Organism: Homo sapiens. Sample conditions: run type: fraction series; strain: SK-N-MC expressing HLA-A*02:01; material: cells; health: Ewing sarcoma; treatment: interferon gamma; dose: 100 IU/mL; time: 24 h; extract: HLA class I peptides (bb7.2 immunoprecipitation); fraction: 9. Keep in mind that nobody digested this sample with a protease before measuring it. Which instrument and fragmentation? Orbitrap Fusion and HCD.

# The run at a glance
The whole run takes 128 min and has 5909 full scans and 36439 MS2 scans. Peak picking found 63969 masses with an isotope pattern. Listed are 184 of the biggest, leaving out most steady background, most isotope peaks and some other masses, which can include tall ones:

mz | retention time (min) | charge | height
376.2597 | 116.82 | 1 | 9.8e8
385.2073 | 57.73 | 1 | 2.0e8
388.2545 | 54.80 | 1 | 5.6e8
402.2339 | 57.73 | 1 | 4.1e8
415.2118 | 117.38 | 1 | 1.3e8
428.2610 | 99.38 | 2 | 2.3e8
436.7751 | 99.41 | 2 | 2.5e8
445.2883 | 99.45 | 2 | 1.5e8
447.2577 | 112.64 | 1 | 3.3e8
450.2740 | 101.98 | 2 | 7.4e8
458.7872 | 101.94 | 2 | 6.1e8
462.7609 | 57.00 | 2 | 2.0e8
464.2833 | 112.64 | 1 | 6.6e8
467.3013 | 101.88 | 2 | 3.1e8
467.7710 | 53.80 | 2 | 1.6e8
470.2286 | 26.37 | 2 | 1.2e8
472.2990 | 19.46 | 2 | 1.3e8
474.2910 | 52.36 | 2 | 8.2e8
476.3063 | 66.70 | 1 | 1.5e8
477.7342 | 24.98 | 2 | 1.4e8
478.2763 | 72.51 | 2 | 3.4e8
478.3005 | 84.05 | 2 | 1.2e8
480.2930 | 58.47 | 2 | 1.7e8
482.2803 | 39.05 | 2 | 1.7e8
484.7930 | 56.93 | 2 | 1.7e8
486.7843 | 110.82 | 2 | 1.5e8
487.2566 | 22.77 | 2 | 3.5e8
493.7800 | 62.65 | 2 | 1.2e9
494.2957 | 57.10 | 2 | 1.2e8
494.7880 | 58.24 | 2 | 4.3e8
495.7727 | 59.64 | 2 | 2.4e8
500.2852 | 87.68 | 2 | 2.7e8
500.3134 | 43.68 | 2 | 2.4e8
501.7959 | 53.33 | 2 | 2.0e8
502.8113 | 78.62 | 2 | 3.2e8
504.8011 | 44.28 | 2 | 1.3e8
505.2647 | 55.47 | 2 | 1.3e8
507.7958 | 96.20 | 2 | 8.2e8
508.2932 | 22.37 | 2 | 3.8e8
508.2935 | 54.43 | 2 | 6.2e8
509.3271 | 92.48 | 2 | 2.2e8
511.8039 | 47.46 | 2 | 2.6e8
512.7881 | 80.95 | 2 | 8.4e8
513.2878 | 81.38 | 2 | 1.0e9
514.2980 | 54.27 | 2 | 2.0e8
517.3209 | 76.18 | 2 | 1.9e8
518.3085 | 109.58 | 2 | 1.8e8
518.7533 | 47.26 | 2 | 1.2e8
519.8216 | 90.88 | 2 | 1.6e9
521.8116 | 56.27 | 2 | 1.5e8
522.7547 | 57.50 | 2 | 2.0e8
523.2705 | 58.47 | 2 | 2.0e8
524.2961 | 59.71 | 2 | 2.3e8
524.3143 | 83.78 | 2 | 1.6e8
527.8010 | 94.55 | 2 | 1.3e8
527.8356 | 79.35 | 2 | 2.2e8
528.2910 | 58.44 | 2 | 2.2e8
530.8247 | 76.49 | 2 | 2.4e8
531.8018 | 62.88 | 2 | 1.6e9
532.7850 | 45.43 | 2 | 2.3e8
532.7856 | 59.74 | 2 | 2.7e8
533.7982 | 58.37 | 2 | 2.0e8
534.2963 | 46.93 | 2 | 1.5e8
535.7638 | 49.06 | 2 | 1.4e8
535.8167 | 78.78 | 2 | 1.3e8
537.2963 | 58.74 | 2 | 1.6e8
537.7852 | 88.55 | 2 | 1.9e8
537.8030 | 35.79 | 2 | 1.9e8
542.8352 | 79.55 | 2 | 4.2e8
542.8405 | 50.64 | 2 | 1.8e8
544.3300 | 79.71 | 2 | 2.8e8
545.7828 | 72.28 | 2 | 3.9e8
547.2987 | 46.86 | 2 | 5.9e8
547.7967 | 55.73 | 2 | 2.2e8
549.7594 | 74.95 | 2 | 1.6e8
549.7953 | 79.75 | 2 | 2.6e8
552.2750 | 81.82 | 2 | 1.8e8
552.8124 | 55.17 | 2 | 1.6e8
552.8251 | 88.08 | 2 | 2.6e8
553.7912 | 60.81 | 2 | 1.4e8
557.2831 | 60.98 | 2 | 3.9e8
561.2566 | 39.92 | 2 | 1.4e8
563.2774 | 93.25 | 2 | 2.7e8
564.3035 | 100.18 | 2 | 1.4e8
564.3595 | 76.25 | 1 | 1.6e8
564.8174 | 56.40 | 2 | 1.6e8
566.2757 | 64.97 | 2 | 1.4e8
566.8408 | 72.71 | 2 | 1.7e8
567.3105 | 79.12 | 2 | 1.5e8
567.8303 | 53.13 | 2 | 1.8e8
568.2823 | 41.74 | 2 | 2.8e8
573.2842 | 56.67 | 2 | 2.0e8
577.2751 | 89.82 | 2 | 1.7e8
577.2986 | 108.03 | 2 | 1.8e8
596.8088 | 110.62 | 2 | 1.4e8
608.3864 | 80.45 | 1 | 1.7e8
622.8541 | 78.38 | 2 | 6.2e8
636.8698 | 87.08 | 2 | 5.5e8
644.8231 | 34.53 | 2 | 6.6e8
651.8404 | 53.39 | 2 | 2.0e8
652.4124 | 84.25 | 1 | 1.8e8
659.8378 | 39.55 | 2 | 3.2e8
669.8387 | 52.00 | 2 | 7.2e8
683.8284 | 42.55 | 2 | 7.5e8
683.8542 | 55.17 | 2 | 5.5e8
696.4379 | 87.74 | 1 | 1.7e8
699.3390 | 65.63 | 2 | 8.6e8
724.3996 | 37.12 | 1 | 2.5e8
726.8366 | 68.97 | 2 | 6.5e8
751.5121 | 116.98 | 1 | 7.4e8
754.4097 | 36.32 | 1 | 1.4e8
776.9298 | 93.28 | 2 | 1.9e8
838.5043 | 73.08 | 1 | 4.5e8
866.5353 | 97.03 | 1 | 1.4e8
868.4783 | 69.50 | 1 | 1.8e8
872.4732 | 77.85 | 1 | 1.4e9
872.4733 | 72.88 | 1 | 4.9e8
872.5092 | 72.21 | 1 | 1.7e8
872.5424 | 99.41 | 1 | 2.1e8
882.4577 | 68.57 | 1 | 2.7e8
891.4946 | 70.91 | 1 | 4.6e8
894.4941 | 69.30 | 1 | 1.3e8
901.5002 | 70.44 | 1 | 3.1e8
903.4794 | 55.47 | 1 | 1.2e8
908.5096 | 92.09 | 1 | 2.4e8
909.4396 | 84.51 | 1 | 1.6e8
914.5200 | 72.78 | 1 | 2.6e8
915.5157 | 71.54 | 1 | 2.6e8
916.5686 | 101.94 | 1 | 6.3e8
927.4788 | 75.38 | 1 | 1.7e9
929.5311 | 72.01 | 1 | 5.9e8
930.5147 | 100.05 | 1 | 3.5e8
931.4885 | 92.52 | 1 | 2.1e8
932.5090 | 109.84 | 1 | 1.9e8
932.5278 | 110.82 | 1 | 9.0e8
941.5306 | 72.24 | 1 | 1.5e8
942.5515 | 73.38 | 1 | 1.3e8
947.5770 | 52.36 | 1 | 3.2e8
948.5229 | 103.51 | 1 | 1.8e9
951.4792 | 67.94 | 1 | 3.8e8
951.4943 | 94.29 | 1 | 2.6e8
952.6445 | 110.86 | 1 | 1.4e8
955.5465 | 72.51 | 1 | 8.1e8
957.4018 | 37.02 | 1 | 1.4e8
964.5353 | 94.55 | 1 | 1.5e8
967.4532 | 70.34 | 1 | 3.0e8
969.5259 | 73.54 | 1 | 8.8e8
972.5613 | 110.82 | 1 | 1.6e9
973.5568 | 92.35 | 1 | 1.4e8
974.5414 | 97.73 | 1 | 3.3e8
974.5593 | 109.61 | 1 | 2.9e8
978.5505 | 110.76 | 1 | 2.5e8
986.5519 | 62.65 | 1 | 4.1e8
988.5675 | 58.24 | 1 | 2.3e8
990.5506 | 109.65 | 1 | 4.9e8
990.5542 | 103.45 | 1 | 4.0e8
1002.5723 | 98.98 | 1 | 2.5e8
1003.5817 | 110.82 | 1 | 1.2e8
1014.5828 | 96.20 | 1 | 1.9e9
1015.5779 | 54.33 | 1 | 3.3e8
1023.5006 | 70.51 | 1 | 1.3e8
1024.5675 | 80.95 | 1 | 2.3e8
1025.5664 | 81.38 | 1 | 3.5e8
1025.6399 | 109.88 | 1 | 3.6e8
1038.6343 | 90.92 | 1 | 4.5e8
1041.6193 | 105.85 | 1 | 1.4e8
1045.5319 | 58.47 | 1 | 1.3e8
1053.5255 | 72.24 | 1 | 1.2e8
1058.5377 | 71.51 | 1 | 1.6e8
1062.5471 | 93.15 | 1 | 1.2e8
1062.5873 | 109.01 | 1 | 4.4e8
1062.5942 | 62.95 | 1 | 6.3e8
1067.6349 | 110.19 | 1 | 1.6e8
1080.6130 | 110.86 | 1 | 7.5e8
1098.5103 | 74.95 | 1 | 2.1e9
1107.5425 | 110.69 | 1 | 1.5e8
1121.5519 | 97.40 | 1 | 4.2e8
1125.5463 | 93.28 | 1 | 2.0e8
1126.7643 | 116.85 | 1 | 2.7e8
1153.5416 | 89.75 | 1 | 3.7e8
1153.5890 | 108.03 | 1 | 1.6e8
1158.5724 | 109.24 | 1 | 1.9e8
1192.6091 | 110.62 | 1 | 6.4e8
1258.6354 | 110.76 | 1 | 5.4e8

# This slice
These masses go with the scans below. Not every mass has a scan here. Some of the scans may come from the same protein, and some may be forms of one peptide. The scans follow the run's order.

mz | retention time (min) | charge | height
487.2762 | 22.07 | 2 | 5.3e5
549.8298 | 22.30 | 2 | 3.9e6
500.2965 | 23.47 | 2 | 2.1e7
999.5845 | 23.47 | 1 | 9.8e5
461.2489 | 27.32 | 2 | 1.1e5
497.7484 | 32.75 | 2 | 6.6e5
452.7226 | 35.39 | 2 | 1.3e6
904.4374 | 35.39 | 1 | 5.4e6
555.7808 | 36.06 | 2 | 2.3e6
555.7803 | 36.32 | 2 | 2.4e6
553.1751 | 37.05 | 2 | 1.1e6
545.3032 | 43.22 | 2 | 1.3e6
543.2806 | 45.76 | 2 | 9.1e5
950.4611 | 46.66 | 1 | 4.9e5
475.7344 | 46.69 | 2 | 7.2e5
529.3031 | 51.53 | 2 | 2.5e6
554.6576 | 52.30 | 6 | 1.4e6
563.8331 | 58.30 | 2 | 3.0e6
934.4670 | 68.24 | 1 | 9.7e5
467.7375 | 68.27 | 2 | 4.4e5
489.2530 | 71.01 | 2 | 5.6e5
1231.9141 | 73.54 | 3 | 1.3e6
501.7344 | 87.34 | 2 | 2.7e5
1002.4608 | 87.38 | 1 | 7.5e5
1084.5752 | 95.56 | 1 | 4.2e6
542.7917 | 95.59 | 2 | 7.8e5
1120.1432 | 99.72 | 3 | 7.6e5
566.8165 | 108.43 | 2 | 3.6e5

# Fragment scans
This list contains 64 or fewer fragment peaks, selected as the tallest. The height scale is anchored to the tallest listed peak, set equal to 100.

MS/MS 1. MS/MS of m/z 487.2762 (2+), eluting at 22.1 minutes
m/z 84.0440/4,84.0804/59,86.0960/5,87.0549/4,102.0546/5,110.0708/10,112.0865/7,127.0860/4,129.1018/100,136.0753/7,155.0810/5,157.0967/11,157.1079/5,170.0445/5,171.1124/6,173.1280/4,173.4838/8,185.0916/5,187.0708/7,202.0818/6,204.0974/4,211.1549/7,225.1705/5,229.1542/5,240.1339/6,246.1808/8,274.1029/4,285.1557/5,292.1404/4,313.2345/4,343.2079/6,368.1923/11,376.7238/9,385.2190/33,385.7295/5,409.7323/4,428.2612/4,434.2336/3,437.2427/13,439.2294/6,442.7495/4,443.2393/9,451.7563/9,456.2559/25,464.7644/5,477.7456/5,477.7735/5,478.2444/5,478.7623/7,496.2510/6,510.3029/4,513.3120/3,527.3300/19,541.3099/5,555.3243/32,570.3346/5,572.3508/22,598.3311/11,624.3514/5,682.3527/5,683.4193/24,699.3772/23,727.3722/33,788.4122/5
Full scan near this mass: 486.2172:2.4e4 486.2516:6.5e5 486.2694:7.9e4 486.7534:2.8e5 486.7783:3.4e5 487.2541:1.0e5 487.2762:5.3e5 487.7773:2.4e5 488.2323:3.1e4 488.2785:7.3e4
Assigned peaks: 204.0974 y2 +NA | 385.2190 b3 +RLD | 456.2559 b4 +A | 555.3243 b5 +V | 683.4193 b6 +K | 385.7295 b7++ +S | 442.7495 b8++ +N | 187.0708 y2-NH3 | 274.1029 y3-NH3 | 368.1923 b3-NH3 | 439.2294 b4-NH3 | 376.7238 b7-H2O++ | 434.2336 b8-NH3++ | 428.2612 a4 | 527.3300 a5 | 478.7623 p-NH3++ | 84.0804 imm K-NH3 | 86.0960 imm L/I | 87.0549 imm N | 112.0865 imm R-NH3
Suggested sequence: RLDAVKSNA, probability 99%
Source protein: Catenin delta-1 (CTNND1, O60716)

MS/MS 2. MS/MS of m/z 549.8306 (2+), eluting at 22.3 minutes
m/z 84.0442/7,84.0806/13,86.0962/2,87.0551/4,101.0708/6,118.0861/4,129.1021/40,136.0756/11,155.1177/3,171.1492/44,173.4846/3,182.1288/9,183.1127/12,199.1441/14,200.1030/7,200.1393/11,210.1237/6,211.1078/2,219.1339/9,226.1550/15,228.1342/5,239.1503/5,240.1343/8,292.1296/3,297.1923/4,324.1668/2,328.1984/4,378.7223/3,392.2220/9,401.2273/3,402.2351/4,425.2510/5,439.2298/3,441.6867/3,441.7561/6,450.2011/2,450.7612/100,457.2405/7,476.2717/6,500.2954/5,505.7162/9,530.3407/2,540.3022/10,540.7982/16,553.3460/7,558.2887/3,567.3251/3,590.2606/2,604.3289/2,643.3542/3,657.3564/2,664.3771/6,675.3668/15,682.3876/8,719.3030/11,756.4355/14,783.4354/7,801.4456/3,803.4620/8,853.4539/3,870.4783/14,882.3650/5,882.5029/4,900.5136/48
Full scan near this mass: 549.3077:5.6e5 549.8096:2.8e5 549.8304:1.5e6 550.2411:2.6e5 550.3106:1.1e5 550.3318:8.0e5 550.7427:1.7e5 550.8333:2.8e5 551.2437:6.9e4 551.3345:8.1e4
Assigned peaks: 118.0861 y1 +V | 219.1339 y2 +T | 476.2717 y4 +KE | 604.3289 y5 +Q | 675.3668 y6 +A | 803.4620 y7 +K | 402.2351 y7++ | 900.5136 y8 +P | 450.7612 y8++ | 500.2954 y9++ +V | 199.1441 b2 +VV | 657.3564 y6-H2O | 882.5029 y8-H2O | 441.7561 y8-H2O++ | 171.1492 a2 | 200.1030 internal AQ | 200.1393 internal KA | 226.1550 internal PK | 297.1923 internal PKA | 328.1984 internal KAQ | 425.2510 internal PKAQ | 457.2405 internal AQKE | 553.3460 internal PKAQK | 682.3876 internal PKAQKE | 84.0442 imm E-H2O | 84.0806 imm K-NH3 | 101.0708 imm Q
Suggested sequence: VVPKAQKETV, probability 99%
Source protein: Protein 4.1 (EPB41, P11171)
Likely interfering peptide: QVNPERKNL (2+), giving 228.1342 b2 | 439.2298 b4 | 530.3407 y4 | 756.4355 y6 | 870.4783 y7

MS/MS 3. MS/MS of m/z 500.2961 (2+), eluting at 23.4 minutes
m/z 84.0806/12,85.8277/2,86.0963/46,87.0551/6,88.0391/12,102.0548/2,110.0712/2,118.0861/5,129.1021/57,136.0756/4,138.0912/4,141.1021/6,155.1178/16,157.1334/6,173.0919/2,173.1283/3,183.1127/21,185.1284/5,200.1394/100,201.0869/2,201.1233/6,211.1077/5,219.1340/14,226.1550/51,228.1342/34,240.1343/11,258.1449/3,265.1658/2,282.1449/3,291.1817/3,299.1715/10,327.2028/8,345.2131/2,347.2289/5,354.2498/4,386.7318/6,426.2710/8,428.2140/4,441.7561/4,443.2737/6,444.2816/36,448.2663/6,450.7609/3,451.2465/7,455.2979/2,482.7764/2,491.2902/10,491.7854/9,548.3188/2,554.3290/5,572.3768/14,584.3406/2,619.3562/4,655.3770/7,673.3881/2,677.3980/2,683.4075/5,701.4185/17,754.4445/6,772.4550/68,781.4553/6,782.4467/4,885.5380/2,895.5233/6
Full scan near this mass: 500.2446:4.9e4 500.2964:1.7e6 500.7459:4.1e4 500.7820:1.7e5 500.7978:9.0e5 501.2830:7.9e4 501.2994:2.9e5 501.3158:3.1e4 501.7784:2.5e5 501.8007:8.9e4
Assigned peaks: 118.0861 y1 +V | 219.1340 y2 +T | 347.2289 y3 +K | 444.2816 y4 +P | 572.3768 y5 +K | 701.4185 y6 +E | 772.4550 y7 +A | 386.7318 y7++ | 885.5380 y8 +L | 443.2737 y8++ | 228.1342 b2 +NL | 299.1715 b3 +A | 428.2140 b4 +E | 781.4553 b7 +KPK | 441.7561 b8++ +T | 201.1233 y2-H2O | 426.2710 y4-H2O | 683.4075 y6-H2O | 754.4445 y7-H2O | 211.1077 b2-NH3 | 282.1449 b3-NH3 | 87.0551 a1 | 200.1394 a2 | 491.2902 p-H2O++ | 491.7854 p-NH3++ | 157.1334 internal LA-CO | 173.0919 internal AE-CO | 185.1284 internal LA | 201.0869 internal AE | 226.1550 internal KP | 240.1343 internal EK-H2O | 258.1449 internal EK | 327.2028 internal PKT | 354.2498 internal KPK | 455.2979 internal KPKT | 84.0806 imm K-NH3 | 86.0963 imm L/I | 102.0548 imm E
Suggested sequence: NLAEKPKTV, probability 99%
Source protein: Proteasome adapter and scaffold protein ECM29 (ECPAS, Q5VYK3)

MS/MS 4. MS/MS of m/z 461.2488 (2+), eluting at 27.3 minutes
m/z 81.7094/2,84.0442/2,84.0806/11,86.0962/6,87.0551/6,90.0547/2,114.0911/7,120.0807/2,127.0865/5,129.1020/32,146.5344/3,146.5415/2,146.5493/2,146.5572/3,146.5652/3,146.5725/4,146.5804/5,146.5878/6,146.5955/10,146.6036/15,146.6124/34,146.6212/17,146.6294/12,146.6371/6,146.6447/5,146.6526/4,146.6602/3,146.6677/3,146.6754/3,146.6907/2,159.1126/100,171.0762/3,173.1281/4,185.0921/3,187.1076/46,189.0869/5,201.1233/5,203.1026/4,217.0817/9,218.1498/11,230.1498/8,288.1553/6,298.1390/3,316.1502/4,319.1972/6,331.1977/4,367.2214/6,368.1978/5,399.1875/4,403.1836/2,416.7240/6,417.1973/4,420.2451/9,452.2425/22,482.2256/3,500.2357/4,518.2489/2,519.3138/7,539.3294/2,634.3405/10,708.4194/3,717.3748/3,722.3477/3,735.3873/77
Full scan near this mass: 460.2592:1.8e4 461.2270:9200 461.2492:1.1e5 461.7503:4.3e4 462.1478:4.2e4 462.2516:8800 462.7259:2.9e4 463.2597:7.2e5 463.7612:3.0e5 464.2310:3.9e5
Assigned peaks: 90.0547 y1 +A | 218.1498 y2 +K | 319.1972 y3 +T | 420.2451 y4 +T | 519.3138 y5 +V | 634.3405 y6 +D | 735.3873 y7 +T | 368.1978 y7++ | 187.1076 b2 +SV | 288.1553 b3 +T | 403.1836 b4 +D | 416.7240 b8++ | 201.1233 y2-NH3 | 717.3748 y7-H2O | 159.1126 a2 | 452.2425 p-H2O++ | 185.0921 internal TT-H2O | 189.0869 internal TD-CO | 203.1026 internal TT | 217.0817 internal TD | 230.1498 internal TK | 298.1390 internal VTD-H2O | 316.1502 internal VTD | 331.1977 internal TTK | 417.1973 internal TDVT | 84.0806 imm K-NH3
Suggested sequence: SVTDVTTKA, probability 99%
Source protein: DnaJ homolog subfamily C member 1 (DNAJC1, Q96KC8)

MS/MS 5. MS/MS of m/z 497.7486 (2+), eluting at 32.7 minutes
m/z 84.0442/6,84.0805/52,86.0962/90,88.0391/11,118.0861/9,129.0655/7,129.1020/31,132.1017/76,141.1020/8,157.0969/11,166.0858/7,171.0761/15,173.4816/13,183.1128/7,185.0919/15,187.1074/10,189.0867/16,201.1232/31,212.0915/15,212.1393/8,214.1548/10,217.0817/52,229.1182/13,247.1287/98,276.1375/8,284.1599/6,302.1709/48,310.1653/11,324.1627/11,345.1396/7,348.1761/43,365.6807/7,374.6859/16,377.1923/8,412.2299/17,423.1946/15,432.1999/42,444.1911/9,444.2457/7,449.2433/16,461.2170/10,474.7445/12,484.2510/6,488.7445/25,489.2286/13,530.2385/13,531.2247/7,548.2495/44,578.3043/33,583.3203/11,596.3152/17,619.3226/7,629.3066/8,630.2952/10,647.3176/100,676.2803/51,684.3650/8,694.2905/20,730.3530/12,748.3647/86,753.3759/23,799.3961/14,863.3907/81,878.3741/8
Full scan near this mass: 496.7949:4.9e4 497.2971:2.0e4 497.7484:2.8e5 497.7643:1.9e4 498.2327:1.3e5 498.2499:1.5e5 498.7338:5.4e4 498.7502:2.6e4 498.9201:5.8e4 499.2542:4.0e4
Assigned peaks: 132.1017 y1 +L | 247.1287 y2 +D | 348.1761 y3 +T | 276.1375 b2 +KM[+15.9949] | 461.2170 b4 +AN | 548.2495 b5 +S | 647.3176 b6 +V | 324.1627 b6++ | 748.3647 b7 +T | 374.6859 b7++ | 863.3907 b8 +D | 432.1999 b8++ | 229.1182 y2-H2O | 212.1393 b2-CH4SO | 444.1911 b4-NH3 | 484.2510 b5-CH4SO | 530.2385 b5-H2O | 531.2247 b5-NH3 | 583.3203 b6-CH4SO | 629.3066 b6-H2O | 630.2952 b6-NH3 | 684.3650 b7-CH4SO | 730.3530 b7-H2O | 365.6807 b7-H2O++ | 799.3961 b8-CH4SO | 423.1946 b8-H2O++ | 619.3226 a6 | 488.7445 p-H2O++ | 489.2286 p-NH3++ | 183.1128 internal VT-H2O | 187.1074 internal SV | 189.0867 internal TD-CO | 201.1232 internal VT | 217.0817 internal TD | 84.0805 imm K-NH3 | 86.0962 imm L/I | 88.0391 imm D
Suggested sequence: KM[+15.9949]ANSVTDL, probability 99%
Source protein: N-alpha-acetyltransferase 35, NatC auxiliary subunit (NAA35, Q5VZE5)

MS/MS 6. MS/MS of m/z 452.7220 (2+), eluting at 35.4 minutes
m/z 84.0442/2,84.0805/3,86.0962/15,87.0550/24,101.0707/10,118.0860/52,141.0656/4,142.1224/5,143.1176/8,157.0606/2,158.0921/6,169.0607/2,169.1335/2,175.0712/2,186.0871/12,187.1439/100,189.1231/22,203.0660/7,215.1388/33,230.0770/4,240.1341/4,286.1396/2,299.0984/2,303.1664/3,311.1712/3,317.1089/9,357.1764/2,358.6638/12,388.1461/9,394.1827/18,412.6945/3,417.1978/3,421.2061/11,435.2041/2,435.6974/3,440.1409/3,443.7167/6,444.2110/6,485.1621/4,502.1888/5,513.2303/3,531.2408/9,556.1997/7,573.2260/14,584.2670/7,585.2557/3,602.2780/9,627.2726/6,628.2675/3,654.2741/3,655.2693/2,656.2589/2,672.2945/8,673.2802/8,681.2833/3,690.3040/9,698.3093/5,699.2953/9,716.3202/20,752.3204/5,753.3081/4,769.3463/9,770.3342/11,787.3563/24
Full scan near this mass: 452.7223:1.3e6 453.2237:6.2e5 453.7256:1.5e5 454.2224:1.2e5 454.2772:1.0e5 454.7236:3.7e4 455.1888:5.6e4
Assigned peaks: 118.0860 y1 +V | 189.1231 y2 +A | 303.1664 y3 +N | 690.3040 y7 | 215.1388 b2 +TI | 417.1978 b4 +SD | 531.2408 b5 +N | 602.2780 b6 +A | 716.3202 b7 +N | 787.3563 b8 +A | 286.1396 y3-NH3 | 357.1764 y4-NH3 | 672.2945 y7-H2O | 673.2802 y7-NH3 | 513.2303 b5-H2O | 584.2670 b6-H2O | 585.2557 b6-NH3 | 698.3093 b7-H2O | 699.2953 b7-NH3 | 769.3463 b8-H2O | 770.3342 b8-NH3 | 187.1439 a2 | 443.7167 p-H2O++ | 444.2110 p-NH3++ | 158.0921 internal NA-CO | 175.0712 internal SD-CO | 186.0871 internal NA | 203.0660 internal SD | 230.0770 internal DN | 299.0984 internal SDN-H2O | 317.1089 internal SDN | 388.1461 internal SDNA | 86.0962 imm L/I | 87.0550 imm N
Suggested sequence: TISDNANAV, probability 99%
Source protein: Protein 4.1 (EPB41, P11171)

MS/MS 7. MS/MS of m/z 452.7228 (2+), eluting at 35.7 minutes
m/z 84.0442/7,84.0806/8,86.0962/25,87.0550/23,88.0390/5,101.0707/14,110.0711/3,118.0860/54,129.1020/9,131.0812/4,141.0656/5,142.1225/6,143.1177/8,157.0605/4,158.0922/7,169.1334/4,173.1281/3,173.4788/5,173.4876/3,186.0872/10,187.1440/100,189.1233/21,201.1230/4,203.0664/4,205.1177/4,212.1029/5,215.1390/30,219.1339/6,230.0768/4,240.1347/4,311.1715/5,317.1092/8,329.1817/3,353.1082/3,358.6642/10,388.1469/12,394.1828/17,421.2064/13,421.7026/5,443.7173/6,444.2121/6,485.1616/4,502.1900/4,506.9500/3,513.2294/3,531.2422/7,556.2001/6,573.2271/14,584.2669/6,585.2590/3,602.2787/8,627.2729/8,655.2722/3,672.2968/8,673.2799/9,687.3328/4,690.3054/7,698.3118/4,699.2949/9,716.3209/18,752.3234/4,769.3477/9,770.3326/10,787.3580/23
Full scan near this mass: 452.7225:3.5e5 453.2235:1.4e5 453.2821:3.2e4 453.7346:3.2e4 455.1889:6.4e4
Same precursor as scan 6 and at about the same time. Shared peaks include that scan's b2, b5, b6, b7, b8, y1, y2 and y7.
Assigned peaks: 118.0860 y1 +V | 189.1233 y2 +A | 690.3054 y7 | 215.1390 b2 +TI | 531.2422 b5 +SDN | 602.2787 b6 +A | 716.3209 b7 +N | 787.3580 b8 +A | 672.2968 y7-H2O | 673.2799 y7-NH3 | 513.2294 b5-H2O | 584.2669 b6-H2O | 698.3118 b7-H2O | 699.2949 b7-NH3 | 769.3477 b8-H2O | 770.3326 b8-NH3 | 187.1440 a2 | 443.7173 p-H2O++ | 444.2121 p-NH3++ | 158.0922 internal NA-CO | 173.1281 internal IS-CO | 186.0872 internal NA | 201.1230 internal IS | 203.0664 internal SD | 230.0768 internal DN | 317.1092 internal SDN | 388.1469 internal SDNA | 86.0962 imm L/I | 87.0550 imm N | 88.0390 imm D
Suggested sequence: TISDNANAV, probability 99%
Source protein: Protein 4.1 (EPB41, P11171)

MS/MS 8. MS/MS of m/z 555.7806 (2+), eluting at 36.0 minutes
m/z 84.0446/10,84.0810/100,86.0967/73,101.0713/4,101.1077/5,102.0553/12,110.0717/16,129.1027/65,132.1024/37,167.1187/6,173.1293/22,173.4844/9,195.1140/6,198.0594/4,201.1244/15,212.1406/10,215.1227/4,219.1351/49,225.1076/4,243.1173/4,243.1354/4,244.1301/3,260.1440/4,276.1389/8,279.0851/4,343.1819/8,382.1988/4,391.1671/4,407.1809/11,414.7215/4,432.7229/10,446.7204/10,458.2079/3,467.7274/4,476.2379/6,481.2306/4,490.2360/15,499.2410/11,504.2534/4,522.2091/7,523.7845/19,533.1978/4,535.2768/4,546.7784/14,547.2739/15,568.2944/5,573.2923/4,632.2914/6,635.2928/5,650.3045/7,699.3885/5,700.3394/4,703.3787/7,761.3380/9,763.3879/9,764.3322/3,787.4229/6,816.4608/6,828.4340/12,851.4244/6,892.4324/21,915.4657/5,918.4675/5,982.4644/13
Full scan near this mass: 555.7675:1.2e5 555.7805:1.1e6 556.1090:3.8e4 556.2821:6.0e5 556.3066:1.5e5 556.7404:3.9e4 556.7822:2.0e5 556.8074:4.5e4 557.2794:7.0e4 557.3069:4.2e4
Assigned peaks: 132.1024 y1 +L | 219.1351 y2 +S | 851.4244 y7 | 982.4644 y8 +M | 260.1440 b2 +KM | 407.1809 b3 +M[+15.9949] | 535.2768 b4 +K | 650.3045 b5 +D | 763.3879 b6 +L | 382.1988 b6++ | 892.4324 b7 +E | 446.7204 b7++ | 490.2360 b8++ +S | 201.1244 y2-H2O | 787.4229 y7-CH4SO | 918.4675 y8-CH4SO | 243.1173 b2-NH3 | 343.1819 b3-CH4SO | 632.2914 b5-H2O | 699.3885 b6-CH4SO | 828.4340 b7-CH4SO | 915.4657 b8-CH4SO | 481.2306 b8-H2O++ | 101.1077 a1 | 523.7845 p-CH4SO++ | 546.7784 p-H2O++ | 547.2739 p-NH3++ | 243.1354 internal LE | 244.1301 internal KD | 276.1389 internal M[+15.9949]K | 279.0851 internal MM[+15.9949] | 391.1671 internal M[+15.9949]KD | 504.2534 internal M[+15.9949]KDL | 522.2091 internal MM[+15.9949]KD | 84.0446 imm E-H2O | 84.0810 imm K-NH3 | 86.0967 imm L/I | 102.0553 imm E
Suggested sequence: KMM[+15.9949]KDLESL, probability 98%
Source protein: Stromal interaction molecule 2 (STIM2, Q9P246)

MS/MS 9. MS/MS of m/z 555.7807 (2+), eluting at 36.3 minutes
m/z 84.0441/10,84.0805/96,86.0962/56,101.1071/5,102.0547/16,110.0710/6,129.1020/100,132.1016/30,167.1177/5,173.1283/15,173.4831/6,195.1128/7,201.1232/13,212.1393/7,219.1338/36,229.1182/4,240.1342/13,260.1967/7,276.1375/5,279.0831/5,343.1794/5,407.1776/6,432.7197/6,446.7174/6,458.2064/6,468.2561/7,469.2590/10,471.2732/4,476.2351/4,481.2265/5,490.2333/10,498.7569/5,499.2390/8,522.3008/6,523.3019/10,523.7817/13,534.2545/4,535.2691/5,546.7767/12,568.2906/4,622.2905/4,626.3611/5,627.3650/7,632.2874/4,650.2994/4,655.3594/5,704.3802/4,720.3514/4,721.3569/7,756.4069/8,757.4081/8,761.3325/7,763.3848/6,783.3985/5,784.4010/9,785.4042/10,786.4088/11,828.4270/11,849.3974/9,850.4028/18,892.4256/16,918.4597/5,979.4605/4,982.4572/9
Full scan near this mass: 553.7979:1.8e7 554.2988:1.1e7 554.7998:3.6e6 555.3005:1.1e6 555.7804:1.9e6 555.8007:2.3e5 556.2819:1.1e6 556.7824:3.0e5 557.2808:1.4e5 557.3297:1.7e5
The same precursor as scan 8 and at about the same time. A modification may sit on another residue here, which would move the fragments between the two sites. The peaks in common include scan 8's b5, b6, b7, b7++, b8++, y1, y2 and y8.
Assigned peaks: 132.1016 y1 +L | 219.1338 y2 +S | 704.3802 y6 | 982.4572 y8 +M[+15.9949]M | 276.1375 b2 +KM[+15.9949] | 407.1776 b3 +M | 535.2691 b4 +K | 650.2994 b5 +D | 763.3848 b6 +L | 892.4256 b7 +E | 446.7174 b7++ | 979.4605 b8 +S | 490.2333 b8++ | 201.1232 y2-H2O | 918.4597 y8-CH4SO | 212.1393 b2-CH4SO | 343.1794 b3-CH4SO | 471.2732 b4-CH4SO | 632.2874 b5-H2O | 828.4270 b7-CH4SO | 481.2265 b8-H2O++ | 101.1071 a1 | 523.7817 p-CH4SO++ | 546.7767 p-H2O++ | 84.0441 imm E-H2O | 84.0805 imm K-NH3 | 86.0962 imm L/I | 102.0547 imm E
Suggested sequence: KM[+15.9949]MKDLESL, probability 85% / KMM[+15.9949]KDLESL, probability 15%
These differ only in where the modification sits.
Source protein: Stromal interaction molecule 2 (STIM2, Q9P246)

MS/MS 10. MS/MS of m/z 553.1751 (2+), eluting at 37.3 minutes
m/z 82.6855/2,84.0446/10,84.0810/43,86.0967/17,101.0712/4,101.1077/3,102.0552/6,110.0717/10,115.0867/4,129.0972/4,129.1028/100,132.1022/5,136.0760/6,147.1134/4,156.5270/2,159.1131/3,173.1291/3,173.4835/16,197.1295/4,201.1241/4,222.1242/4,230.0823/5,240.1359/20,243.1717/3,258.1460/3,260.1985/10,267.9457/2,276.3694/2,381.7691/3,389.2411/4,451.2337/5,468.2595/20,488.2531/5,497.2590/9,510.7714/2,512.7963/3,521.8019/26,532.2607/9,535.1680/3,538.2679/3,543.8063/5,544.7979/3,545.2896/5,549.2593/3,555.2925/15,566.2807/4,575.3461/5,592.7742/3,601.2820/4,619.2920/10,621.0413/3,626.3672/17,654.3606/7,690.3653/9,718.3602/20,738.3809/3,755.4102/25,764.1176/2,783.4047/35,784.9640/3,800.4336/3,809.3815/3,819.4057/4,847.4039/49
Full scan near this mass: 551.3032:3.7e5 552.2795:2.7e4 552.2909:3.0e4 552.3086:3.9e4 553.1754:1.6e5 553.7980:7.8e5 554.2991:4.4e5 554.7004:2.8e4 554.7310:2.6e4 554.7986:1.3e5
Assigned peaks: no assignments
Suggested sequence: no reliable match

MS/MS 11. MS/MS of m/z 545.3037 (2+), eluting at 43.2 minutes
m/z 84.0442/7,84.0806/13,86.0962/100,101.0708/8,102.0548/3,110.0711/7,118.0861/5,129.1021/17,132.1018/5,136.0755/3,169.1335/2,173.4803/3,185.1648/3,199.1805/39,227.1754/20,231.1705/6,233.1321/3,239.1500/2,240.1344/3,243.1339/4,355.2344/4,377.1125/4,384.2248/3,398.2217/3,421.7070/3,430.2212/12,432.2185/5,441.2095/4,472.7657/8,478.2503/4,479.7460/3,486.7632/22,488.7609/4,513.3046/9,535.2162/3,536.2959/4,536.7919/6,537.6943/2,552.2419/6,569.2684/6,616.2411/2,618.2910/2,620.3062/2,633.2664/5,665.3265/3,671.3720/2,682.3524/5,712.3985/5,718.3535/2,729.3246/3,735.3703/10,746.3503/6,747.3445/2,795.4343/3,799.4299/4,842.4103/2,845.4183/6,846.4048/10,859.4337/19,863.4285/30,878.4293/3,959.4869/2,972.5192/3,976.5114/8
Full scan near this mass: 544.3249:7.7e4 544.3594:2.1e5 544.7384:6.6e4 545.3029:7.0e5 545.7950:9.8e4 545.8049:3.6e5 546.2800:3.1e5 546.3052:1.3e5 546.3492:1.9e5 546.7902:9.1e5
Assigned peaks: 118.0861 y1 +V | 231.1705 y2 +L | 735.3703 y6 | 863.4285 y7 +Q | 432.2185 y7++ | 976.5114 y8 +L | 488.7609 y8++ | 227.1754 b2 +IL | 355.2344 b3 +Q | 712.3985 b6 +KDN | 859.4337 b7 +M[+15.9949] | 430.2212 b7++ | 972.5192 b8 +L | 486.7632 b8++ | 671.3720 y6-CH4SO | 799.4299 y7-CH4SO | 845.4183 y7-H2O | 846.4048 y7-NH3 | 959.4869 y8-NH3 | 795.4343 b7-CH4SO | 842.4103 b7-NH3 | 421.7070 b7-NH3++ | 478.2503 b8-NH3++ | 199.1805 a2 | 513.3046 p-CH4SO++ | 536.2959 p-H2O++ | 536.7919 p-NH3++ | 377.1125 internal DNM[+15.9949] | 84.0442 imm Q-NH3 | 84.0806 imm K-NH3 | 86.0962 imm L/I | 101.0708 imm Q
Suggested sequence: ILQKDNM[+15.9949]LV, probability 99%
Source protein: Centrosomal protein of 290 kDa (CEP290, O15078)

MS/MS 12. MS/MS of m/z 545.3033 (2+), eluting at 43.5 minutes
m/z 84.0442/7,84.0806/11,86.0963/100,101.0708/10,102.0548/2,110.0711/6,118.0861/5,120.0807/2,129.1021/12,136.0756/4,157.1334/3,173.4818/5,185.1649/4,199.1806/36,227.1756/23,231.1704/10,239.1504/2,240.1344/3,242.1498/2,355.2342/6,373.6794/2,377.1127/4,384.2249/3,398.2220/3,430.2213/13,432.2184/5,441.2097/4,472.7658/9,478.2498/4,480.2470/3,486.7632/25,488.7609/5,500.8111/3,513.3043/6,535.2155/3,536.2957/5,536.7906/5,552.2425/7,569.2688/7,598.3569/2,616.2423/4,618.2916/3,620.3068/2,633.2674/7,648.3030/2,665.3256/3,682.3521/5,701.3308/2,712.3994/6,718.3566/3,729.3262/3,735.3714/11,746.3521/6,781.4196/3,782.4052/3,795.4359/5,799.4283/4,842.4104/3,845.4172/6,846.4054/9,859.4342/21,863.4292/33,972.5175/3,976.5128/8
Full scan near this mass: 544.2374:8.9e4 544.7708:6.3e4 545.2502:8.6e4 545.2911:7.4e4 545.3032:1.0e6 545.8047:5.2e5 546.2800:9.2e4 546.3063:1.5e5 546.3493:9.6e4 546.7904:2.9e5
Same precursor as scan 11 and at about the same time. Shared peaks include that scan's b8++, y1, y2, y6, y7, y7++, y8 and y8++.
Assigned peaks: 118.0861 y1 +V | 231.1704 y2 +L | 735.3714 y6 | 863.4292 y7 +Q | 432.2184 y7++ | 976.5128 y8 +L | 488.7609 y8++ | 227.1756 b2 +IL | 355.2342 b3 +Q | 598.3569 b5 +KD | 712.3994 b6 +N | 859.4342 b7 +M[+15.9949] | 430.2213 b7++ | 972.5175 b8 +L | 486.7632 b8++ | 799.4283 y7-CH4SO | 845.4172 y7-H2O | 846.4054 y7-NH3 | 480.2470 y8-NH3++ | 795.4359 b7-CH4SO | 842.4104 b7-NH3 | 478.2498 b8-NH3++ | 199.1806 a2 | 513.3043 p-CH4SO++ | 536.2957 p-H2O++ | 536.7906 p-NH3++ | 242.1498 internal LQ | 377.1127 internal DNM[+15.9949] | 84.0442 imm Q-NH3 | 84.0806 imm K-NH3 | 86.0963 imm L/I | 101.0708 imm Q
Suggested sequence: ILQKDNM[+15.9949]LV, probability 99%
Source protein: Centrosomal protein of 290 kDa (CEP290, O15078)

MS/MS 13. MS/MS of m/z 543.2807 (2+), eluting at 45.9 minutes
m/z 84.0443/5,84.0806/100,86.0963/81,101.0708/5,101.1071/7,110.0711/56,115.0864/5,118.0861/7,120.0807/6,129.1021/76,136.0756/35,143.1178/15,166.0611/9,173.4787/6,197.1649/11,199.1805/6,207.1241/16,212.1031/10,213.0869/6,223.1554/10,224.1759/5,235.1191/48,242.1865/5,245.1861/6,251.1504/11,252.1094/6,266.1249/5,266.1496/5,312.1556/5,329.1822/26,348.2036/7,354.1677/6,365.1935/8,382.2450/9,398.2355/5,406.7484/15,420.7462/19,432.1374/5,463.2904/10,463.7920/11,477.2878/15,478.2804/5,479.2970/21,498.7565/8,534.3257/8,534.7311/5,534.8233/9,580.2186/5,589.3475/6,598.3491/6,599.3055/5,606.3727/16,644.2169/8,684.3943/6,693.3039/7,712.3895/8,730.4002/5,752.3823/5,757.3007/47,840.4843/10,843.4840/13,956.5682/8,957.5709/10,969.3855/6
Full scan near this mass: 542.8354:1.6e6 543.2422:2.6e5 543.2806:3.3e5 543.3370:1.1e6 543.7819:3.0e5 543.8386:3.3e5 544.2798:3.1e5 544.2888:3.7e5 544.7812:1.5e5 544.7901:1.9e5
Assigned peaks: 752.3823 y6 | 498.7565 b8++ | 143.1178 a2 | 84.0443 imm Q-NH3 | 86.0963 imm L/I | 101.0708 imm Q | 110.0711 imm H | 120.0807 imm F | 136.0756 imm Y
Suggested sequence: GLYFHQHLA, probability 40% / other, probability 60%
Source protein: Transmembrane protein 161A (TMEM161A, Q9NX61), if the peptide is right
Likely interfering peptide: KLLNHPHII (2+), giving 242.1865 b2 | 245.1861 y2 | 382.2450 y3 | 479.2970 y4 | 606.3727 b5 | 730.4002 y6 | 840.4843 b7 | 843.4840 y7 | 956.5682 y8

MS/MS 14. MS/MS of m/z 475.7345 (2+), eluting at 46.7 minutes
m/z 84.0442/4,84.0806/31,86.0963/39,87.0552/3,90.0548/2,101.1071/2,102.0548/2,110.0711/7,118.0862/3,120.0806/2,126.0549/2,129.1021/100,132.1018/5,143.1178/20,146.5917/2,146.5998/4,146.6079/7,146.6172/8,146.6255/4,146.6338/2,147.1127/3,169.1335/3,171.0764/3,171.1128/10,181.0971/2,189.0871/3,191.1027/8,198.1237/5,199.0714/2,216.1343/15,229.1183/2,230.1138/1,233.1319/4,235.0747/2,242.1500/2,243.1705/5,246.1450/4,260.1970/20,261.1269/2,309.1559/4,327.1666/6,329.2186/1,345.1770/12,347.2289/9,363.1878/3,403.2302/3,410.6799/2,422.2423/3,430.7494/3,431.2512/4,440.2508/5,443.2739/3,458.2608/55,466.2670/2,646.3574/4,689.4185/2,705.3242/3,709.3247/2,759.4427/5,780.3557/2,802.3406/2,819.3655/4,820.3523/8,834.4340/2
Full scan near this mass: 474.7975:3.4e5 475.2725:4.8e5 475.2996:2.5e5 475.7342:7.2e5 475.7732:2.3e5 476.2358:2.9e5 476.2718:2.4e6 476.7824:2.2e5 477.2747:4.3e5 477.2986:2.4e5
Assigned peaks: 132.1018 y1 +L | 246.1450 y2 +N | 709.3247 y6 | 780.3557 y7 +A | 171.1128 b2 +GL | 242.1500 b3 +A | 705.3242 b7 | 819.3655 b8 +N | 229.1183 y2-NH3 | 802.3406 b8-NH3 | 143.1178 a2 | 84.0442 imm Q-NH3 | 86.0963 imm L/I | 87.0552 imm N
Suggested sequence: GLASM[+15.9949]TQNL, probability 95%
Source protein: Transmembrane protein 161A (TMEM161A, Q9NX61)

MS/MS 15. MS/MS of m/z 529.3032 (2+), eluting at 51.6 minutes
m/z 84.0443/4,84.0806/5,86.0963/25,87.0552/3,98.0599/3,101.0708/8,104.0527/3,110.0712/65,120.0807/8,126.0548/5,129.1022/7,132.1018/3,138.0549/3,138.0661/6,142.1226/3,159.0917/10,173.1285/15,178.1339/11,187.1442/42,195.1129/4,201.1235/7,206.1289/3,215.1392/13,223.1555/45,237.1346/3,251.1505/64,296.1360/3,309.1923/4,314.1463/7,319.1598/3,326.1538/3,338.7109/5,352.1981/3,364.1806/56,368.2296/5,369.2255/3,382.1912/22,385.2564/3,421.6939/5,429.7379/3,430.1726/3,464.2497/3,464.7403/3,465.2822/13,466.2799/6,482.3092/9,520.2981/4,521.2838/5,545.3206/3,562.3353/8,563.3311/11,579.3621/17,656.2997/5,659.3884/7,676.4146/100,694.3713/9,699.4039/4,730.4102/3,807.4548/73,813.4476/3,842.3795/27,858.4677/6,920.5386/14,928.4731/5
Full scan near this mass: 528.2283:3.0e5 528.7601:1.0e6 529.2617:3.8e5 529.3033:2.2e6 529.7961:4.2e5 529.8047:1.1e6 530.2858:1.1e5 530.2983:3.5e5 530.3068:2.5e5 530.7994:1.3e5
Assigned peaks: 132.1018 y1 +L | 385.2564 y3 +PR | 482.3092 y4 +P | 579.3621 y5 +P | 676.4146 y6 +P | 338.7109 y6++ | 807.4548 y7 +M | 920.5386 y8 +L | 251.1505 b2 +HL | 382.1912 b3 +M | 368.2296 y3-NH3 | 465.2822 y4-NH3 | 562.3353 y5-NH3 | 659.3884 y6-NH3 | 364.1806 b3-H2O | 223.1555 a2 | 520.2981 p-H2O++ | 195.1129 internal PP | 326.1538 internal MPP | 545.3206 internal PPPPR | 86.0963 imm L/I | 104.0527 imm M | 110.0712 imm H
Suggested sequence: HLMPPPPRL, probability 99%
Source protein: Cleavage and polyadenylation specificity factor subunit 7 (CPSF7, Q8N684)

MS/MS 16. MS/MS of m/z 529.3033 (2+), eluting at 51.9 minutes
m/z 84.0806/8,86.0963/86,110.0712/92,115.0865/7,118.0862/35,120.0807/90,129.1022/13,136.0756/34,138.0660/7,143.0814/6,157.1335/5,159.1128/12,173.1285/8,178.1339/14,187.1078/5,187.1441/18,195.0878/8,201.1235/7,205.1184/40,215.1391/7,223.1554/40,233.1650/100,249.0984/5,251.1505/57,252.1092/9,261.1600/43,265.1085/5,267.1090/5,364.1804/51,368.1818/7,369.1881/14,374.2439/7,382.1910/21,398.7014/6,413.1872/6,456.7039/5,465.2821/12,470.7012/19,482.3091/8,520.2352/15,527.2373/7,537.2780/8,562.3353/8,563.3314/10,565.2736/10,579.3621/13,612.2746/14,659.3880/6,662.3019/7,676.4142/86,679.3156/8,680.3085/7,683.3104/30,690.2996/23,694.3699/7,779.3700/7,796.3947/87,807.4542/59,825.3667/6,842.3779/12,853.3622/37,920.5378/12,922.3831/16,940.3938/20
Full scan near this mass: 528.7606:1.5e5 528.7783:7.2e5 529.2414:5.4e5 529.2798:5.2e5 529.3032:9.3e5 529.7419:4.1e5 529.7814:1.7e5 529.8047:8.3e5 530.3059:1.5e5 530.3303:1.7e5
The same precursor as scan 15 and at about the same time. Recurring here: that scan's b2, b3, y4, y5, y6, y7 and y8.
Assigned peaks: 482.3091 y4 | 579.3621 y5 +P | 676.4142 y6 +P | 807.4542 y7 +M | 920.5378 y8 +L | 251.1505 b2 +HL | 382.1910 b3 +M | 465.2821 y4-NH3 | 562.3353 y5-NH3 | 659.3880 y6-NH3 | 364.1804 b3-H2O | 223.1554 a2 | 86.0963 imm L/I | 110.0712 imm H
Suggested sequence: HLMPPPPRL, probability 99%
Source protein: Cleavage and polyadenylation specificity factor subunit 7 (CPSF7, Q8N684)
Likely interfering peptide: FILANEHNV (2+), giving 118.0862 y1 | 261.1600 b2 | 369.1881 y3 | 374.2439 b3 | 612.2746 y5 | 683.3104 y6 | 796.3947 y7

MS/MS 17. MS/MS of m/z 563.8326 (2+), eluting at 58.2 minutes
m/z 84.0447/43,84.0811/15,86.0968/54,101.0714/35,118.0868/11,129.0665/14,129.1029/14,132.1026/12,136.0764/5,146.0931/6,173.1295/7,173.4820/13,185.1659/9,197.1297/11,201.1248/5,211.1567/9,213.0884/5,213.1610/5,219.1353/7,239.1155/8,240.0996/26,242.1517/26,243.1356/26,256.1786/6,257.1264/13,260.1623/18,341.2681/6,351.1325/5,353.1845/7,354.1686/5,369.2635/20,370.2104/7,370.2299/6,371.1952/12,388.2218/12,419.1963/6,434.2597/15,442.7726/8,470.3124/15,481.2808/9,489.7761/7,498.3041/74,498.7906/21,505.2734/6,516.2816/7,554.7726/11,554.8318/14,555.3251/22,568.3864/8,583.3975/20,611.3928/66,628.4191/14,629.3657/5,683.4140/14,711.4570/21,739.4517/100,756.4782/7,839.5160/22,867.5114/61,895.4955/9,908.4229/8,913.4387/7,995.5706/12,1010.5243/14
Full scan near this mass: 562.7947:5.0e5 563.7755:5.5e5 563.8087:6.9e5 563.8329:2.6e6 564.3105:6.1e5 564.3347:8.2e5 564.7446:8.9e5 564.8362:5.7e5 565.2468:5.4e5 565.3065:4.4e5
Assigned peaks: 132.1026 y1 +L | 260.1623 y2 +Q | 388.2218 y3 +Q | 516.2816 y4 +Q | 629.3657 y5 +L | 256.1786 b2 +RV | 369.2635 b3 +L | 498.3041 b4 +E | 611.3928 b5 +L | 739.4517 b6 +Q | 370.2299 b6++ | 867.5114 b7 +Q | 434.2597 b7++ | 995.5706 b8 +Q | 242.1517 y2-H2O | 243.1356 y2-NH3 | 370.2104 y3-H2O | 371.1952 y3-NH3 | 481.2808 b4-NH3 | 489.7761 b8-NH3++ | 341.2681 a3 | 470.3124 a4 | 583.3975 a5 | 711.4570 a6 | 839.5160 a7 | 554.8318 p-H2O++ | 555.3251 p-NH3++ | 185.1659 internal VL-CO | 213.1610 internal VL | 257.1264 internal QQ | 84.0447 imm E-H2O | 86.0968 imm L/I | 101.0714 imm Q
Suggested sequence: RVLELQQQL, probability 99%
Source protein: Centrobin (CNTROB, Q8N137)

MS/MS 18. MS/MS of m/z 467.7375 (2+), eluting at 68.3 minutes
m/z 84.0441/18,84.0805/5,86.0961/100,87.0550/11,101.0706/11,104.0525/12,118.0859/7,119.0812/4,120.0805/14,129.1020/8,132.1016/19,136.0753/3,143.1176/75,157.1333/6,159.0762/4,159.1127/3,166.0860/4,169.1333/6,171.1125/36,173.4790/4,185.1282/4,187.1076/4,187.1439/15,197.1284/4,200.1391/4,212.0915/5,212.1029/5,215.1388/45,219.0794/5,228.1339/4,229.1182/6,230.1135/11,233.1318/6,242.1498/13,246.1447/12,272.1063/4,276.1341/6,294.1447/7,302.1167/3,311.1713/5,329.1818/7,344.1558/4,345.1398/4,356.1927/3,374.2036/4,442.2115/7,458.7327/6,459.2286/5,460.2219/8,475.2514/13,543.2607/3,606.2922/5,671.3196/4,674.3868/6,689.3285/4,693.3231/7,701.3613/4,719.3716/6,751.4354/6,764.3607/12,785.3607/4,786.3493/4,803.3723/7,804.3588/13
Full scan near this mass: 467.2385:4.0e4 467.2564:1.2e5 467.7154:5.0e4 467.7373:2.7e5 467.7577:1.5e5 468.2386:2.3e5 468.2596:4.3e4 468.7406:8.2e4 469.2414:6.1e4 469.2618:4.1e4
Relative to scan 14, this peptide measures about 15.99 Da lighter. Recurring here: scan 14's b2, b3, y1 and y2. Shifted by that mass: scan 14's b7 to 689.3285, b8 to 803.3723, y6 to 693.3231, y7 to 764.3607.
Assigned peaks: 132.1016 y1 +L | 246.1447 y2 +N | 374.2036 y3 +Q | 475.2514 y4 +T | 606.2922 y5 +M | 693.3231 y6 +S | 764.3607 y7 +A | 171.1125 b2 +GL | 242.1498 b3 +A | 329.1818 b4 +S | 460.2219 b5 +M | 689.3285 b7 +TQ | 803.3723 b8 +N | 228.1339 y2-H2O | 229.1182 y2-NH3 | 356.1927 y3-H2O | 311.1713 b4-H2O | 442.2115 b5-H2O | 543.2607 b6-H2O | 671.3196 b7-H2O | 785.3607 b8-H2O | 786.3493 b8-NH3 | 143.1176 a2 | 458.7327 p-H2O++ | 157.1333 internal LA-CO | 159.0762 internal AS | 185.1282 internal LA | 212.1029 internal TQ-H2O | 219.0794 internal SM | 230.1135 internal TQ | 344.1558 internal TQN | 84.0441 imm Q-NH3 | 86.0961 imm L/I | 87.0550 imm N | 101.0706 imm Q | 104.0525 imm M
Suggested sequence: GLASMTQNL, probability 99%
Source protein: Transmembrane protein 161A (TMEM161A, Q9NX61)

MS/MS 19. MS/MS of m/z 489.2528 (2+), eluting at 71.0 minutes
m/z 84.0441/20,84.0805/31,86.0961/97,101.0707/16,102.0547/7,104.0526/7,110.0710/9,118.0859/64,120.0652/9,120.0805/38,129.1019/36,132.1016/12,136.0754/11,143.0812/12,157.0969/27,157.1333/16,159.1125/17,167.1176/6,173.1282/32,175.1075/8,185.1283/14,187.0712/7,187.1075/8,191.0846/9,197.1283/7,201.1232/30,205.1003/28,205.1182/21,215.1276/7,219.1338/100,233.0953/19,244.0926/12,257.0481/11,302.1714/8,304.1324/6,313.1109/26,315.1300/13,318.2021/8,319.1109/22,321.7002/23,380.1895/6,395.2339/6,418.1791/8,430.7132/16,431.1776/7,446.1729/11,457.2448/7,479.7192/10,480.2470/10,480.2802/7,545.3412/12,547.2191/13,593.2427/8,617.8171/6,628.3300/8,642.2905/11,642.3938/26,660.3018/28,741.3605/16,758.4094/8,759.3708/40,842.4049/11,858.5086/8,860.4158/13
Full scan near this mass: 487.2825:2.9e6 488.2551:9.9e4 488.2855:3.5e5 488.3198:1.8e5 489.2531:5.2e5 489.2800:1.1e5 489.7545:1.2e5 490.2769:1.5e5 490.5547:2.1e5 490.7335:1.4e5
Assigned peaks: 118.0859 y1 +V | 219.1338 y2 +T | 318.2021 y3 +V | 233.0953 b2 +TM | 304.1324 b3 +A | 547.2191 b5 +DQ | 660.3018 b6 +I | 759.3708 b7 +V | 860.4158 b8 +T | 201.1232 y2-H2O | 642.2905 b6-H2O | 741.3605 b7-H2O | 842.4049 b8-H2O | 205.1003 a2 | 480.2470 p-H2O++ | 187.0712 internal AD | 244.0926 internal DQ | 315.1300 internal ADQ | 446.1729 internal MADQ | 84.0441 imm Q-NH3 | 86.0961 imm L/I | 101.0707 imm Q | 104.0526 imm M
Suggested sequence: TMADQIVTV, probability 99%
Source protein: Syntaxin-binding protein 3 (STXBP3, O00186)

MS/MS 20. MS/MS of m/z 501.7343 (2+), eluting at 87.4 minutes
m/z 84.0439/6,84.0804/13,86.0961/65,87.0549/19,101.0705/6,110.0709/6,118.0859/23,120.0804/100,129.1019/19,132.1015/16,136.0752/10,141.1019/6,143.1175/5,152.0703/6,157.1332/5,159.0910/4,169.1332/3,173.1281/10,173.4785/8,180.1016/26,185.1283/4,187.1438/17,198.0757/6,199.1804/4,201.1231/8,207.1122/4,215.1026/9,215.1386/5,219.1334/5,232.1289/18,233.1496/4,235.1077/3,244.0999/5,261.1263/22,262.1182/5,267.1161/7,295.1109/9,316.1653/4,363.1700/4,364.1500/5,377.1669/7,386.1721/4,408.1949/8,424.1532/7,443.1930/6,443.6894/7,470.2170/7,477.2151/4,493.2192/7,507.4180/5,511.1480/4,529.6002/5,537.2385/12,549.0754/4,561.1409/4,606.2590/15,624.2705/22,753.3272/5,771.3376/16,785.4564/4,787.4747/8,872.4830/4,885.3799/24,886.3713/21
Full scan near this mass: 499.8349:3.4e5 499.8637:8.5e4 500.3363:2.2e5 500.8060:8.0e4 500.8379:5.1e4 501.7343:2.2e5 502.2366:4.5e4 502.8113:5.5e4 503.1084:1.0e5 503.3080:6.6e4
Assigned peaks: 118.0859 y1 +V | 232.1289 y2 +N | 261.1263 b2 +IM[+15.9949] | 408.1949 b3 +F | 537.2385 b4 +E | 624.2705 b5 +S | 771.3376 b6 +F | 885.3799 b7 +N | 215.1026 y2-NH3 | 606.2590 b5-H2O | 753.3272 b6-H2O | 493.2192 p-NH3++ | 207.1122 internal SF-CO | 235.1077 internal SF | 262.1182 internal FN | 267.1161 internal M[+15.9949]F-CO | 295.1109 internal M[+15.9949]F | 364.1500 internal FES | 424.1532 internal M[+15.9949]FE | 84.0439 imm E-H2O | 86.0961 imm L/I | 87.0549 imm N | 120.0804 imm F
Suggested sequence: IM[+15.9949]FESFNV, probability 98%
Source protein: Actin-related protein 3 (ACTR3, P61158) (or a close relative)

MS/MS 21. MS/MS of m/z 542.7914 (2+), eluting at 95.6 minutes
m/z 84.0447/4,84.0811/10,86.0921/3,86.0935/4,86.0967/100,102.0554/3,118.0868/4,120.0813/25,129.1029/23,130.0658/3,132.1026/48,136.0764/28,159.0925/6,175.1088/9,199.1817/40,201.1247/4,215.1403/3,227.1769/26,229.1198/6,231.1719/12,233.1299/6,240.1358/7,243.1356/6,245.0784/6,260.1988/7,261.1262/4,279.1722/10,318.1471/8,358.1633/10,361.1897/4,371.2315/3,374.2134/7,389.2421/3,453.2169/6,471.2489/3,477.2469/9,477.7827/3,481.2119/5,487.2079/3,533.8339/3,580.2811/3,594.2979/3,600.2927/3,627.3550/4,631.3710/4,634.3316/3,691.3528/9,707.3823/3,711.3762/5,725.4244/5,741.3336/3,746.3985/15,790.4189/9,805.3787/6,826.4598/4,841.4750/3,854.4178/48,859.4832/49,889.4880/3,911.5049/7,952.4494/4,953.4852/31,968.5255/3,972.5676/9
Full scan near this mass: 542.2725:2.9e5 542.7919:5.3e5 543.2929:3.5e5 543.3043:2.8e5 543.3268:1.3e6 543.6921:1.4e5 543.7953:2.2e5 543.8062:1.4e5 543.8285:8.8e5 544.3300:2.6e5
Assigned peaks: 132.1026 y1 +L | 231.1719 y2 +V | 711.3762 y6 | 227.1769 b2 +LL | 374.2134 b3 +M[+15.9949] | 634.3316 b5 +PY | 691.3528 b6 +G | 854.4178 b7 +Y | 953.4852 b8 +V | 627.3550 b6-CH4SO | 790.4189 b7-CH4SO | 889.4880 b8-CH4SO | 199.1817 a2 | 261.1262 internal LM[+15.9949] | 318.1471 internal PYG | 481.2119 internal PYGY | 580.2811 internal PYGYV | 86.0967 imm L/I | 136.0764 imm Y
Suggested sequence: LLM[+15.9949]PYGYVL, probability 99%
Source protein: Proteasome adapter and scaffold protein ECM29 (ECPAS, Q5VYK3)
Likely interfering peptide: LLLDELEKL (2+), giving 260.1988 y2 | 389.2421 y3 | 631.3710 y5 | 746.3985 y6 | 826.4598 b7 | 859.4832 y7 | 972.5676 y8

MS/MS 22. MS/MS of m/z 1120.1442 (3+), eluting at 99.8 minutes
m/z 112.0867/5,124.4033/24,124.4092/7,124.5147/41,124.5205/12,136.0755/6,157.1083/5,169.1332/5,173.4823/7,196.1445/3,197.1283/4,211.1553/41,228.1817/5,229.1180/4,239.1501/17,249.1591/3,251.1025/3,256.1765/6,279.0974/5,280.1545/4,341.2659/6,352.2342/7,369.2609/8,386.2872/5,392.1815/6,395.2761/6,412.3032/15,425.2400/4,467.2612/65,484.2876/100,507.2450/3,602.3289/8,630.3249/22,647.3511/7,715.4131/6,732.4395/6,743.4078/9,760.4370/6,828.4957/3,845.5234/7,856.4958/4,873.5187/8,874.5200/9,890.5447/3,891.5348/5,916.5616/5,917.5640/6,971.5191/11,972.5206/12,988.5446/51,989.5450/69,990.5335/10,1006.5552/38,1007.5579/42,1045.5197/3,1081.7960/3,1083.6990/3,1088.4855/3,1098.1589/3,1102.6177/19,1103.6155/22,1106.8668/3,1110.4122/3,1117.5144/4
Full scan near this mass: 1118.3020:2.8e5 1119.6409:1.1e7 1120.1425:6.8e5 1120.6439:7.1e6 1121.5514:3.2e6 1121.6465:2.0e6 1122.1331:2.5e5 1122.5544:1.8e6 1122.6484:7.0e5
Assigned peaks: no assignments
Suggested sequence: unidentified

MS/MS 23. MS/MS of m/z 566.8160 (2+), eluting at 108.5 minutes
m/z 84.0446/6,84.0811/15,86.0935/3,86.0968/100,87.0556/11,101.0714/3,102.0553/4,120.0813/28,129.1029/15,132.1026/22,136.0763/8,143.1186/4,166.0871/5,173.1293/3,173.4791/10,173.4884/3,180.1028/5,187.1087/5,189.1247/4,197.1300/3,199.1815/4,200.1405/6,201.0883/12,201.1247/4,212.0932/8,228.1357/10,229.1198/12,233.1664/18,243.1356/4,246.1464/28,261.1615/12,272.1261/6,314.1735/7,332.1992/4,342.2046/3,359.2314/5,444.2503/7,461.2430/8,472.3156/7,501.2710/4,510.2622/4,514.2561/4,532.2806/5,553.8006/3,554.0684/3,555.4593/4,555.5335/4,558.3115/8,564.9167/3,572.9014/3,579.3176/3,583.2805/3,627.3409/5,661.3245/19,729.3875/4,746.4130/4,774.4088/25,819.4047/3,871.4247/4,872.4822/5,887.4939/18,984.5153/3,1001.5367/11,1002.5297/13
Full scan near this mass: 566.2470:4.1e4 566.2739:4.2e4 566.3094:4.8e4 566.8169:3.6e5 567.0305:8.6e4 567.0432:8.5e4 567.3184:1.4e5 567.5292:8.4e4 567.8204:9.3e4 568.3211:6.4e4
Assigned peaks: 132.1026 y1 +L | 246.1464 y2 +N | 359.2314 y3 +L | 472.3156 y4 +L | 872.4822 y8 | 261.1615 b2 +FL | 332.1992 b3 +A | 461.2430 b4 +E | 532.2806 b5 +A | 661.3245 b6 +E | 774.4088 b7 +L | 887.4939 b8 +L | 1001.5367 b9 +N | 228.1357 y2-H2O | 229.1198 y2-NH3 | 342.2046 y3-NH3 | 984.5153 b9-NH3 | 233.1664 a2 | 746.4130 a7 | 558.3115 p-NH3++ | 201.0883 internal AE | 243.1356 internal EL | 272.1261 internal AEA | 314.1735 internal LAE | 84.0446 imm E-H2O | 86.0968 imm L/I | 87.0556 imm N | 102.0553 imm E | 120.0813 imm F
Suggested sequence: FLAEAELLNL, probability 99%
Source protein: Transketolase (TKT, P29401)

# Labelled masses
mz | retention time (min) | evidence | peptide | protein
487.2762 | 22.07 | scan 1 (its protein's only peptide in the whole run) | RLDAVKSNA | CTNND1 (rests on one peptide)
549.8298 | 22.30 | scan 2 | VVPKAQKETV | EPB41
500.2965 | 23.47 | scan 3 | NLAEKPKTV | ECPAS
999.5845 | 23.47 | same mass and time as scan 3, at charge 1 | NLAEKPKTV | ECPAS
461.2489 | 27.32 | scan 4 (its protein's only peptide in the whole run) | SVTDVTTKA | DNAJC1 (rests on one peptide)
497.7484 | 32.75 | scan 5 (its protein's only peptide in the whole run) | KM[+15.9949]ANSVTDL | NAA35 (rests on one peptide)
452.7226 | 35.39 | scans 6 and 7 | TISDNANAV | EPB41
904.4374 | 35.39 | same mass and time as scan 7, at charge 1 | TISDNANAV | EPB41
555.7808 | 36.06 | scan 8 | KMM[+15.9949]KDLESL | STIM2
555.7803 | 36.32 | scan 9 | KM[+15.9949]MKDLESL (site uncertain) | STIM2
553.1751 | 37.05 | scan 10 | unknown | -
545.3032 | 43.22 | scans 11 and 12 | ILQKDNM[+15.9949]LV | CEP290
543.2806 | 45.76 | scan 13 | GLYFHQHLA (only a guess) | TMEM161A, if the peptide is right
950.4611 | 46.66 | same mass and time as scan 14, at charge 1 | GLASM[+15.9949]TQNL | TMEM161A
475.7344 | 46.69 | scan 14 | GLASM[+15.9949]TQNL | TMEM161A
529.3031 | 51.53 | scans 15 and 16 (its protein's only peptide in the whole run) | HLMPPPPRL | CPSF7 (rests on one peptide)
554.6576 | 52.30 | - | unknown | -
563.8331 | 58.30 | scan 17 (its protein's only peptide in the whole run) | RVLELQQQL | CNTROB (rests on one peptide)
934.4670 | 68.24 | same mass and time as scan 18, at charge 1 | GLASMTQNL | TMEM161A
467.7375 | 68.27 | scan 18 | GLASMTQNL | TMEM161A
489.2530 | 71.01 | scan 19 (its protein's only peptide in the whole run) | TMADQIVTV | STXBP3 (rests on one peptide)
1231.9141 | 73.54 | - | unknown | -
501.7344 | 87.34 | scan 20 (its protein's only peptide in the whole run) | IM[+15.9949]FESFNV | ACTR3 (or a close relative) (rests on one peptide)
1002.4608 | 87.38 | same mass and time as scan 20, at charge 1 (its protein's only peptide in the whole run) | IM[+15.9949]FESFNV | ACTR3 (or a close relative) (rests on one peptide)
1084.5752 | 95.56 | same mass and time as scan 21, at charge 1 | LLM[+15.9949]PYGYVL | ECPAS
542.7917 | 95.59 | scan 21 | LLM[+15.9949]PYGYVL | ECPAS
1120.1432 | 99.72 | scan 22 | unknown | -
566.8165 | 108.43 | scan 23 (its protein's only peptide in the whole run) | FLAEAELLNL | TKT (rests on one peptide)

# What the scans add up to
- Scans 2, 6 and 7: 2 peptides of Protein 4.1 (EPB41, P11171). These scans cover residues 583-592 and 738-746 of its 864 residues.
- Scans 3 and 21: 2 peptides of Proteasome adapter and scaffold protein ECM29 (ECPAS, Q5VYK3). These scans cover residues 162-170 and 181-189 of its 1845 residues.